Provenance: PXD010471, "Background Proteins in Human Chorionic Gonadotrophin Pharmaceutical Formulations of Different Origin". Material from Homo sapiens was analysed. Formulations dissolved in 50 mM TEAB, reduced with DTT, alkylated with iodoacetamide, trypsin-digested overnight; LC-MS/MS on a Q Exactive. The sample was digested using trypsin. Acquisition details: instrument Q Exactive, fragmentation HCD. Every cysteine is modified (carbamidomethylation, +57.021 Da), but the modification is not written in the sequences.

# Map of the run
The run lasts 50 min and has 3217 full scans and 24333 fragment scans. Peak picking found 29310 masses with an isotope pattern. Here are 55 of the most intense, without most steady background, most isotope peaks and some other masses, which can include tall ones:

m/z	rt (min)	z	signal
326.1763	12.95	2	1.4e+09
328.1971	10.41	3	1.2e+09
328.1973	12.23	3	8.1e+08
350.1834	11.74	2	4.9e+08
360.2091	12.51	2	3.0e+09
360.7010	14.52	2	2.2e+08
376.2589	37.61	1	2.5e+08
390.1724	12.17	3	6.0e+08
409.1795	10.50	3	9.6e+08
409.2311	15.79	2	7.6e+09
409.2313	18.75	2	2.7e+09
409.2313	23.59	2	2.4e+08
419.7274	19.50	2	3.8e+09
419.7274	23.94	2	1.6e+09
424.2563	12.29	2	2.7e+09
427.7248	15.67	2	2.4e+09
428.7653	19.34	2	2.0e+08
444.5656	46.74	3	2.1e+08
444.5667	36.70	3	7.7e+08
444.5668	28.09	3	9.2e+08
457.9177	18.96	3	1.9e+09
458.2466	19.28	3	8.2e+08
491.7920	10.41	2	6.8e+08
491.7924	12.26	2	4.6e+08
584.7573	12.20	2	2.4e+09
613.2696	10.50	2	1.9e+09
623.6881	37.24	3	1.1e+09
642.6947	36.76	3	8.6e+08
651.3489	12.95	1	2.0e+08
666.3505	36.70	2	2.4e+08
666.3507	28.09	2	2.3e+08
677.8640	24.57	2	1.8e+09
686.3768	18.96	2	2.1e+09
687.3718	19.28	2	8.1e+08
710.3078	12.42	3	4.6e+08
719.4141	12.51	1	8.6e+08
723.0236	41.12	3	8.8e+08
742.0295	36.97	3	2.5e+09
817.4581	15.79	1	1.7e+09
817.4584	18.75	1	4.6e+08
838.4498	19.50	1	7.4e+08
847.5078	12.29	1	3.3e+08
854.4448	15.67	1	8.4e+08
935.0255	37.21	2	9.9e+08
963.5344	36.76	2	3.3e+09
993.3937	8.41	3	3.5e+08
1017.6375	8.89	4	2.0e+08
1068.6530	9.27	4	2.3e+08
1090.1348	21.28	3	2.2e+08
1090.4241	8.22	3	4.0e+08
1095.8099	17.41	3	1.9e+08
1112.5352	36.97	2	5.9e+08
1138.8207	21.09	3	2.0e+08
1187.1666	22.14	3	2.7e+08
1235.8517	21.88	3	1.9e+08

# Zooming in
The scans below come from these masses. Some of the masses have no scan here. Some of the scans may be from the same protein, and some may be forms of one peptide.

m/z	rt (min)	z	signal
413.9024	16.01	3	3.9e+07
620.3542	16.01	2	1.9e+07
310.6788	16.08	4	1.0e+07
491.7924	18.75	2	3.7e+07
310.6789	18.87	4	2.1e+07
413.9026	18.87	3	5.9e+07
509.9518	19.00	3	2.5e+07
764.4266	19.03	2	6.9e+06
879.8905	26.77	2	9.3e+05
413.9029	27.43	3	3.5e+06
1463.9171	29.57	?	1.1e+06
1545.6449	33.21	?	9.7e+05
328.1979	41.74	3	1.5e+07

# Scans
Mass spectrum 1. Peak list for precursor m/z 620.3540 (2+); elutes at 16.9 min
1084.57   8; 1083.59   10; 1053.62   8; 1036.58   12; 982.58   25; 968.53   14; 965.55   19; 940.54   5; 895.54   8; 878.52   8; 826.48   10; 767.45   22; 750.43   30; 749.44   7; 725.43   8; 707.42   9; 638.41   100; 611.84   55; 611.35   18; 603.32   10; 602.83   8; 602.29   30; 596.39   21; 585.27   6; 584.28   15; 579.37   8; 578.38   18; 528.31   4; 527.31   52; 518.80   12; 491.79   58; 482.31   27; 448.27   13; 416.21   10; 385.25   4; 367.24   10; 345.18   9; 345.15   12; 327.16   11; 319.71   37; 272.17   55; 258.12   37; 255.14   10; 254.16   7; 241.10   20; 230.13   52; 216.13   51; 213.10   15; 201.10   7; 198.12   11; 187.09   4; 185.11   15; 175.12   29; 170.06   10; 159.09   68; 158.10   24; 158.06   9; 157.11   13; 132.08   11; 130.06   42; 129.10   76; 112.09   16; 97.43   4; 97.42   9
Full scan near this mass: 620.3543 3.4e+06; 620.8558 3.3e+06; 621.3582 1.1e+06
Marked peaks: 175.12: y1 +R, 272.17: y2 +P, 638.41: y5 +PLR, 319.71: y5++, 767.45: y6 +E, 895.54: y7 +K, 448.27: y7++, 982.58: y8 +S, 491.79: y8++, 1053.62: y9 +A, 527.31: y9++, 258.12: b2 +WA, 345.15: b3 +S, 602.29: b5 +KE, 968.53: b8 +PLR, 157.11: y1-H2O, 254.16: y2-H2O, 255.14: y2-NH3, 749.44: y6-H2O, 750.43: y6-NH3, 878.52: y7-NH3, 965.55: y8-NH3, 1036.58: y9-NH3, 518.80: y9-NH3++, 584.28: b5-H2O, 585.27: b5-NH3, 230.13: a2, 611.35: precursor-H2O++, 611.84: precursor-NH3++, 198.12: int SK-H2O, 216.13: int SK, 367.24: int PLR, 416.21: int ASKE, 112.09: imm R-NH3, 159.09: imm W
Match: WASKEPLRPR, secure

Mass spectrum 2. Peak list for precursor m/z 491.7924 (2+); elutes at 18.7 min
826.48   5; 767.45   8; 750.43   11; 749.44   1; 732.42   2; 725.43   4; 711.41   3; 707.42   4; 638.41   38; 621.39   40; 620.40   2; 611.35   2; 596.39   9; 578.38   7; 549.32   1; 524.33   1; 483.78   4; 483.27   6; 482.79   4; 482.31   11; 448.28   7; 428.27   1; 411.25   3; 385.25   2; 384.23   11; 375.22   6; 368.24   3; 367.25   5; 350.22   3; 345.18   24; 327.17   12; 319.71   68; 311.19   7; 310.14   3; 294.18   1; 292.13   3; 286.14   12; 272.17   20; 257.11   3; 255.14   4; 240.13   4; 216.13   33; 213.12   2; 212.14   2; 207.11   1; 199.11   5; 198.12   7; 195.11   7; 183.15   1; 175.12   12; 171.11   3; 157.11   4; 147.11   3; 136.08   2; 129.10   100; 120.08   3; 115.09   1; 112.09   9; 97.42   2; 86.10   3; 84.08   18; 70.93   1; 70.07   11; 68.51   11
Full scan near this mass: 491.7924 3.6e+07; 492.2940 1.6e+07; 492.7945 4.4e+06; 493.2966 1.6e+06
Marked peaks: 175.12: y1 +R, 272.17: y2 +P, 482.31: y4 +IP, 638.41: y5 +R, 319.71: y5++, 725.43: y6 +S, 171.11: b2 +GL, 345.18: b4 +SS, 711.41: b7 +RIP, 157.11: y1-H2O, 255.14: y2-NH3, 621.39: y5-NH3, 311.19: y5-NH3++, 240.13: b3-H2O, 327.17: b4-H2O, 482.79: precursor-H2O++, 483.27: precursor-NH3++, 195.11: int PP, 367.25: int RIP, 70.07: imm P, 86.10: imm L/I, 112.09: imm R-NH3
Match: GLSSRIPPR, probable

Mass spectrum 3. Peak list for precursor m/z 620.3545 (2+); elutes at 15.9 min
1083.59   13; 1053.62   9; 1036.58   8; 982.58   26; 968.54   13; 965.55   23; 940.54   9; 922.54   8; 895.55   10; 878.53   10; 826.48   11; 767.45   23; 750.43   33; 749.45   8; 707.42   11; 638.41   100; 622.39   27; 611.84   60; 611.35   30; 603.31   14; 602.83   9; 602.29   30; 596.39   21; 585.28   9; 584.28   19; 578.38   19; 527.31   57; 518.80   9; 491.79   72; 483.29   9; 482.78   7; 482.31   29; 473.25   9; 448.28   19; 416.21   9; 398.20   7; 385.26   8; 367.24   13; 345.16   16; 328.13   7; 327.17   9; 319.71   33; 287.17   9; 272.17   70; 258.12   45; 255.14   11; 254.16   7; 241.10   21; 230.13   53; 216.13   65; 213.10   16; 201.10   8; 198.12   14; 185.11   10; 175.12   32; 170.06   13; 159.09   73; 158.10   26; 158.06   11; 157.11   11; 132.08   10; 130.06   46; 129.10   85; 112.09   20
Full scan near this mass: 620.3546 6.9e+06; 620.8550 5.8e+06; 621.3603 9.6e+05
Same precursor as scan 1. Shared peaks include that scan's y5++, y6, y7, y7++, y8, y8++, y9 and y9++.
Marked peaks: 175.12: y1 +R, 272.17: y2 +P, 638.41: y5 +PLR, 319.71: y5++, 767.45: y6 +E, 895.55: y7 +K, 448.28: y7++, 982.58: y8 +S, 491.79: y8++, 1053.62: y9 +A, 527.31: y9++, 258.12: b2 +WA, 345.16: b3 +S, 473.25: b4 +K, 602.29: b5 +E, 968.54: b8 +PLR, 157.11: y1-H2O, 254.16: y2-H2O, 255.14: y2-NH3, 749.45: y6-H2O, 750.43: y6-NH3, 878.53: y7-NH3, 965.55: y8-NH3, 482.78: y8-H2O++, 483.29: y8-NH3++, 1036.58: y9-NH3, 518.80: y9-NH3++, 584.28: b5-H2O, 398.20: b7-NH3++, 230.13: a2, 611.35: precursor-H2O++, 611.84: precursor-NH3++, 198.12: int SK-H2O, 216.13: int SK, 287.17: int ASK, 367.24: int PLR, 416.21: int ASKE, 112.09: imm R-NH3, 159.09: imm W
Match: WASKEPLRPR, secure

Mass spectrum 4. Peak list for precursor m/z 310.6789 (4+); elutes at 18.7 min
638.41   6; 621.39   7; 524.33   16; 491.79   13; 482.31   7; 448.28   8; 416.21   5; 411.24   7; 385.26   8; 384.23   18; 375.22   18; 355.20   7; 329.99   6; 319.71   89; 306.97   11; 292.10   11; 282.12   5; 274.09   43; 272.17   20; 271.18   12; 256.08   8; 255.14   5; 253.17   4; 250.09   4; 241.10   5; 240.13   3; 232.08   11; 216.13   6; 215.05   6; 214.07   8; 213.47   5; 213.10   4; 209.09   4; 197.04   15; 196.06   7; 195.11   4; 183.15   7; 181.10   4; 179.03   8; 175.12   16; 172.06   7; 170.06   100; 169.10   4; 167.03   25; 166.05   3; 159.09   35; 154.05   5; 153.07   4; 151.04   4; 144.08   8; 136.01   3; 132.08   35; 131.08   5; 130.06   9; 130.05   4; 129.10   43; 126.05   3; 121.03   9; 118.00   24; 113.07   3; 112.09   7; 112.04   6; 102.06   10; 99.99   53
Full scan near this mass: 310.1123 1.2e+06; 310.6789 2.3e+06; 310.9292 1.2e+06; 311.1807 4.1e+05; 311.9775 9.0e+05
Same neutral mass as scan 1, in a different charge state, but 2 min later. Shared peaks include that scan's y1, y2, y5, y5++, y7++ and y8++.
Marked peaks: 175.12: y1 +R, 272.17: y2 +P, 271.18: y4++ +LR, 638.41: y5 +P, 319.71: y5++, 213.47: y5+++, 384.23: y6++ +E, 448.28: y7++ +K, 491.79: y8++ +S, 255.14: y2-NH3, 411.24: y3-NH3, 524.33: y4-NH3, 621.39: y5-NH3, 375.22: y6-H2O++, 416.21: int ASKE, 102.06: imm E, 112.09: imm R-NH3, 159.09: imm W
Match: WASKEPLRPR, secure

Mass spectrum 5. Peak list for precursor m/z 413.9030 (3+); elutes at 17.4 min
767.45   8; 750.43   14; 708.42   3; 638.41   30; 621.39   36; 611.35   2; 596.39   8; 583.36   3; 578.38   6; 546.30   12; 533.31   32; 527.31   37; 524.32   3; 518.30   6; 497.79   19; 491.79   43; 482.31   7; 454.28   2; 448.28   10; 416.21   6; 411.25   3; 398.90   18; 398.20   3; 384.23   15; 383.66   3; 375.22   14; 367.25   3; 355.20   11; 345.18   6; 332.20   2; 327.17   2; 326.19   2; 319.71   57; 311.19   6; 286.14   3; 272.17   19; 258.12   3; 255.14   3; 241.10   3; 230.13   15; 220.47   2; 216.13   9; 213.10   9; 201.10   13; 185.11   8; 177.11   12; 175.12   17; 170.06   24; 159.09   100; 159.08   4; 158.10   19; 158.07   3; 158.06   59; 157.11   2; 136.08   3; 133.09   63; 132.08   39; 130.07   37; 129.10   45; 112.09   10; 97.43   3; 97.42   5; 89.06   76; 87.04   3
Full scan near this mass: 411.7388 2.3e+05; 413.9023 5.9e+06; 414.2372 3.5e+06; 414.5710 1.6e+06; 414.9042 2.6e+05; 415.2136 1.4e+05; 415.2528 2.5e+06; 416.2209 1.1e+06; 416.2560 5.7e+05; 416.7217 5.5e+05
Same neutral mass as scan 4, in a different charge state. Recurring here: scan 4's y1, y2, y5, y5++, y6++, y7++ and y8++.
Marked peaks: 175.12: y1 +R, 272.17: y2 +P, 638.41: y5 +PLR, 319.71: y5++, 767.45: y6 +E, 384.23: y6++, 448.28: y7++ +K, 491.79: y8++ +S, 527.31: y9++ +A, 258.12: b2 +WA, 157.11: y1-H2O, 255.14: y2-NH3, 411.25: y3-NH3, 621.39: y5-NH3, 311.19: y5-NH3++, 750.43: y6-NH3, 375.22: y6-H2O++, 518.30: y9-H2O++, 398.20: b7-NH3++, 230.13: a2, 159.08: int AS, 216.13: int SK, 327.17: int SKE-H2O, 345.18: int SKE, 367.25: int PLR, 416.21: int ASKE, 112.09: imm R-NH3, 159.09: imm W
Match: WASKEPLRPR, secure

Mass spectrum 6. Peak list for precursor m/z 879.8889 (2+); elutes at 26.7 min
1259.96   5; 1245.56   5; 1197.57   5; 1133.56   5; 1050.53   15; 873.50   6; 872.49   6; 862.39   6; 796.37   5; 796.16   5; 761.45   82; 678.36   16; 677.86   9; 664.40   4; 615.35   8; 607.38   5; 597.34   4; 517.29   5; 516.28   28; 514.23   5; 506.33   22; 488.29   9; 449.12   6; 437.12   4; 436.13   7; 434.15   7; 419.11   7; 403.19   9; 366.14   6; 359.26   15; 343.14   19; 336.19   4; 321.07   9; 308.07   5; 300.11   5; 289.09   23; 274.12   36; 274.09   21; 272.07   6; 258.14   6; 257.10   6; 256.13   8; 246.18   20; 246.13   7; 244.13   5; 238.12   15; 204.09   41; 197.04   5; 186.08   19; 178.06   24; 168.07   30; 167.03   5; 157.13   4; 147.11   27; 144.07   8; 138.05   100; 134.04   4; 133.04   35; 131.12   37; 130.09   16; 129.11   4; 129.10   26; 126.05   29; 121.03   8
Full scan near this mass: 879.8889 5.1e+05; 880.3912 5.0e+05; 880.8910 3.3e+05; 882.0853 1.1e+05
Marked peaks: 147.11: y1 +K, 246.18: y2 +V, 359.26: y3 +L, 506.33: y4 +F, 607.38: y5 +T, 664.40: y6 +G, 761.45: y7 +P, 1050.53: y9 +CE, 1197.57: y10 +M[+15.9949], 274.12: b2 +LC, 434.15: b3 +C, 129.10: y1-H2O, 130.09: y1-NH3, 1133.56: y10-CH4SO, 246.13: a2, 238.12: int PGT-H2O, 256.13: int PGT, 403.19: int PGTF, 449.12: int CCQ, 516.28: int PGTFL, 615.35: int PGTFLV, 133.04: imm C(cam)
Match: LCCQM[+15.9949]CEPGTFLVK, secure

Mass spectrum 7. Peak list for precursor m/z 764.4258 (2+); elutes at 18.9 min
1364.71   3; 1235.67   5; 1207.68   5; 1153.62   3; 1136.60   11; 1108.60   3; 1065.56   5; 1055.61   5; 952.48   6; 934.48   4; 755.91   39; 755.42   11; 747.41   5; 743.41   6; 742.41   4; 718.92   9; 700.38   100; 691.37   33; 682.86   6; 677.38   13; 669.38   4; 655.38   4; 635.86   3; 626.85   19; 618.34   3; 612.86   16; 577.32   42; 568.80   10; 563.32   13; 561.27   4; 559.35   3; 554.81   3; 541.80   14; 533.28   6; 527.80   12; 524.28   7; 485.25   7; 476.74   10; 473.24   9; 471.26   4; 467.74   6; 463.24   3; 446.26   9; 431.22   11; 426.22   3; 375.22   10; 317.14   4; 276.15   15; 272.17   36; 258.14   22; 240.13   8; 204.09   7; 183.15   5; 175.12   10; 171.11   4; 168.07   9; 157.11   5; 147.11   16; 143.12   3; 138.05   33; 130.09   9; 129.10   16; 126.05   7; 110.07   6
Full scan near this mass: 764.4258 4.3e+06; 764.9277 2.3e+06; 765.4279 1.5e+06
Marked peaks: 147.11: y1 +K, 276.15: y2 +E, 375.22: y3 +V, 446.26: y4 +A, 559.35: y5 +L, 1055.61: y10, 317.14: b2 +RC, 473.24: b3 +R, 485.25: b8++, 541.80: b9++ +L, 1153.62: b10 +A, 577.32: b10++, 626.85: b11++ +V, 691.37: b12++ +E, 129.10: y1-H2O, 130.09: y1-NH3, 258.14: y2-H2O, 677.38: y12-H2O++, 426.22: b7-NH3++, 952.48: b8-NH3, 476.74: b8-NH3++, 1065.56: b9-NH3, 533.28: b9-NH3++, 1136.60: b10-NH3, 568.80: b10-NH3++, 1235.67: b11-NH3, 618.34: b11-NH3++, 1364.71: b12-NH3, 682.86: b12-NH3++, 755.42: precursor-H2O++, 755.91: precursor-NH3++, 143.12: int AV-CO, 171.11: int AV
Match: RCRPINATLAVEK, secure

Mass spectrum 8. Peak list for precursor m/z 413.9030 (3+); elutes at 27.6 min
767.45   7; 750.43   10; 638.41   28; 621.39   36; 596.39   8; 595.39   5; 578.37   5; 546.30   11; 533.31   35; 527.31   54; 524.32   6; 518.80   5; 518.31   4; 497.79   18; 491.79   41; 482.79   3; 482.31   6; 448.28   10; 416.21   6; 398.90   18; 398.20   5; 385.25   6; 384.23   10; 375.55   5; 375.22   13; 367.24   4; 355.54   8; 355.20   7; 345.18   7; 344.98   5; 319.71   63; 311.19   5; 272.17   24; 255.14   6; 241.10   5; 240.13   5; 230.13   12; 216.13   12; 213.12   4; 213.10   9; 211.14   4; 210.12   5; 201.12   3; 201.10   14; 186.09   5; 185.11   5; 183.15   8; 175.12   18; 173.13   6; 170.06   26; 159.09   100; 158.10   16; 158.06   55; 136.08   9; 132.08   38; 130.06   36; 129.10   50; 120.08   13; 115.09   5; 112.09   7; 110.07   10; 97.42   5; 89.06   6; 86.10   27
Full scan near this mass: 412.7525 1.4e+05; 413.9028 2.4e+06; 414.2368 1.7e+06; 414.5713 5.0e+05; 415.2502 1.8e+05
The same precursor as scan 5, but 10 min later. Recurring here: scan 5's y2, y5, y5++, y6, y6++, y7++, y8++ and y9++.
Marked peaks: 175.12: y1 +R, 272.17: y2 +P, 638.41: y5 +PLR, 319.71: y5++, 767.45: y6 +E, 384.23: y6++, 448.28: y7++ +K, 491.79: y8++ +S, 527.31: y9++ +A, 255.14: y2-NH3, 621.39: y5-NH3, 311.19: y5-NH3++, 750.43: y6-NH3, 375.22: y6-H2O++, 482.79: y8-H2O++, 518.31: y9-H2O++, 518.80: y9-NH3++, 398.20: b7-NH3++, 230.13: a2, 183.15: int PL-CO, 211.14: int PL, 216.13: int SK, 345.18: int SKE, 367.24: int PLR, 416.21: int ASKE, 86.10: imm L/I, 112.09: imm R-NH3, 159.09: imm W
Match: WASKEPLRPR, secure

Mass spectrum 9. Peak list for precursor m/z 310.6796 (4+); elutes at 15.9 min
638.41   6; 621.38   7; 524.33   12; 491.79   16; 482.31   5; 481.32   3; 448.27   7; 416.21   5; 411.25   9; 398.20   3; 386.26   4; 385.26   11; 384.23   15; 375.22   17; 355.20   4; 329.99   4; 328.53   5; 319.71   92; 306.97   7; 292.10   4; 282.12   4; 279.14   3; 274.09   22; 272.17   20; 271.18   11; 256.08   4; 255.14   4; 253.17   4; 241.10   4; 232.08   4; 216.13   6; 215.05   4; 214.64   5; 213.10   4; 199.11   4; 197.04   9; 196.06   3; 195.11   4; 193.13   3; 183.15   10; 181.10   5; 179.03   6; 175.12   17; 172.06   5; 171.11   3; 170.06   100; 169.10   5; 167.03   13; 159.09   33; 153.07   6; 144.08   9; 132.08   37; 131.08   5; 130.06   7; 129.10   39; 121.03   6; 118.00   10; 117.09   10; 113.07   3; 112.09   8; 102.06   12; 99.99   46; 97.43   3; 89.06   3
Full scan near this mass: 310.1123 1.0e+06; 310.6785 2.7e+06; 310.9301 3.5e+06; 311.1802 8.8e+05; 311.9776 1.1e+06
Same neutral mass as scan 5, in a different charge state. The peaks in common include that scan's y1, y2, y5, y5++, y6++, y7++ and y8++.
Marked peaks: 175.12: y1 +R, 272.17: y2 +P, 214.64: y3++ +R, 271.18: y4++ +L, 638.41: y5 +P, 319.71: y5++, 384.23: y6++ +E, 448.27: y7++ +K, 491.79: y8++ +S, 255.14: y2-NH3, 411.25: y3-NH3, 524.33: y4-NH3, 621.38: y5-NH3, 375.22: y6-H2O++, 398.20: b7-NH3++, 416.21: int ASKE, 102.06: imm E, 112.09: imm R-NH3, 159.09: imm W
Match: WASKEPLRPR, secure

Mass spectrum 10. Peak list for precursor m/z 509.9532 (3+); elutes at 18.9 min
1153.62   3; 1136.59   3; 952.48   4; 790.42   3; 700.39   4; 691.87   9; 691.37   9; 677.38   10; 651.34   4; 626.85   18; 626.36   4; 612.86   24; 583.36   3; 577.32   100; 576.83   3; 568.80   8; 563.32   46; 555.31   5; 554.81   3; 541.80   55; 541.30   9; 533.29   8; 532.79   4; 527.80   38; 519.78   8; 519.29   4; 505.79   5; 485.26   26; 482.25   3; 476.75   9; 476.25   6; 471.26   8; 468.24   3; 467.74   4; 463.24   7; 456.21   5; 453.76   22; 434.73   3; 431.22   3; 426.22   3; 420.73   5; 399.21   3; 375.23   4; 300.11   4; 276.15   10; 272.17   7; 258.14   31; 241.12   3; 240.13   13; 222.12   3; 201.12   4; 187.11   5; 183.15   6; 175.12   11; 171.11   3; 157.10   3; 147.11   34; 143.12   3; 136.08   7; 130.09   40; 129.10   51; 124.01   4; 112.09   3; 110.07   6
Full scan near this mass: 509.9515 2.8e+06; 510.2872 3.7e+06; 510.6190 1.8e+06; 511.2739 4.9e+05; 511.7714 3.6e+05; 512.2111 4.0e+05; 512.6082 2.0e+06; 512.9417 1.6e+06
Same neutral mass as scan 7, at another charge and at about the same time. Shared peaks include that scan's b9++, b10, b10++, b11++, b12++, y1, y2 and y3.
Marked peaks: 147.11: y1 +K, 276.15: y2 +E, 375.23: y3 +V, 399.21: b6++, 434.73: b7++ +A, 485.26: b8++ +T, 541.80: b9++ +L, 1153.62: b10 +A, 577.32: b10++, 626.85: b11++ +V, 691.37: b12++ +E, 129.10: y1-H2O, 130.09: y1-NH3, 258.14: y2-H2O, 677.38: y12-H2O++, 300.11: b2-NH3, 456.21: b3-NH3, 426.22: b7-NH3++, 952.48: b8-NH3, 476.25: b8-H2O++, 476.75: b8-NH3++, 532.79: b9-H2O++, 533.29: b9-NH3++, 1136.59: b10-NH3, 568.80: b10-NH3++, 143.12: int AV-CO, 171.11: int AV, 112.09: imm R-NH3, 691.87: b12++ M+1
Match: RCRPINATLAVEK, secure

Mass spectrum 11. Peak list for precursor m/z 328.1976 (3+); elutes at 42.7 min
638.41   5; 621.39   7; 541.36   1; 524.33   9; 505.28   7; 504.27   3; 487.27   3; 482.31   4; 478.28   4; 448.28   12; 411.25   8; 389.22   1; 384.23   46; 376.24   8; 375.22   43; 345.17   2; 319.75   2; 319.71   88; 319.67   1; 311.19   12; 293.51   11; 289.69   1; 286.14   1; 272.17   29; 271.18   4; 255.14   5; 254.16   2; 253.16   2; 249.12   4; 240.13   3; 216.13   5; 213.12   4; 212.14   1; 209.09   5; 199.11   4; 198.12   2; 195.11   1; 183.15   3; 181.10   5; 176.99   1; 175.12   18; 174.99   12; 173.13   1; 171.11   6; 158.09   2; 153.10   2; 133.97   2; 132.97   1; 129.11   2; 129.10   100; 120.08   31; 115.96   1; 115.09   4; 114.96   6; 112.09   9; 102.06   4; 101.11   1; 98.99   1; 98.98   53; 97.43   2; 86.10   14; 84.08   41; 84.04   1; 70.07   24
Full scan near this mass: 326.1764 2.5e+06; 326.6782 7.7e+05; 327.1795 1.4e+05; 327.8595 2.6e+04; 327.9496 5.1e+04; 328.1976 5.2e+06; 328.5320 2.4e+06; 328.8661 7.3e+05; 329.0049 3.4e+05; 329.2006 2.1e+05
The same neutral mass as scan 2, in a different charge state, but 24 min later. Recurring here: scan 2's b2, b4, y1, y2, y4, y5 and y5++.
Marked peaks: 175.12: y1 +R, 272.17: y2 +P, 482.31: y4 +IP, 638.41: y5 +R, 319.71: y5++, 171.11: b2 +GL, 345.17: b4 +SS, 158.09: y1-NH3, 254.16: y2-H2O, 255.14: y2-NH3, 621.39: y5-NH3, 311.19: y5-NH3++, 153.10: b2-H2O, 240.13: b3-H2O, 70.07: imm P, 86.10: imm L/I, 112.09: imm R-NH3
Match: GLSSRIPPR, probable

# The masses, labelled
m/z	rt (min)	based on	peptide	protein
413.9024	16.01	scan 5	WASKEPLRPR	CGB2 (or a close relative)
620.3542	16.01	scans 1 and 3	WASKEPLRPR	CGB2 (or a close relative)
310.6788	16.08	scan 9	WASKEPLRPR	CGB2 (or a close relative)
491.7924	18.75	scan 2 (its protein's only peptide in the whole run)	GLSSRIPPR	PRRC2B (rests on one peptide)
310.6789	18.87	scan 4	WASKEPLRPR	CGB2 (or a close relative)
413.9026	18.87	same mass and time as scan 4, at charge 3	WASKEPLRPR	CGB2 (or a close relative)
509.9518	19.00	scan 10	RCRPINATLAVEK	CGB2 (or a close relative)
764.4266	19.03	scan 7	RCRPINATLAVEK	CGB2 (or a close relative)
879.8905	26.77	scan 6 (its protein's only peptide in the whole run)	LCCQM[+15.9949]CEPGTFLVK	CD27 (rests on one peptide)
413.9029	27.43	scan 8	WASKEPLRPR	CGB2 (or a close relative)
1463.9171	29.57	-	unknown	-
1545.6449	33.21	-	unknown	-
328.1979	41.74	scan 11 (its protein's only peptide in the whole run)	GLSSRIPPR	PRRC2B (rests on one peptide)

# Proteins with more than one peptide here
- Scans 1, 3, 4, 5, 7, 8, 9 and 10: 2 peptides of Choriogonadotropin subunit beta variant 2 (CGB2, Q6NT52). These scans cover residues 17-38 of its 163 residues. Each could also come from a close relative.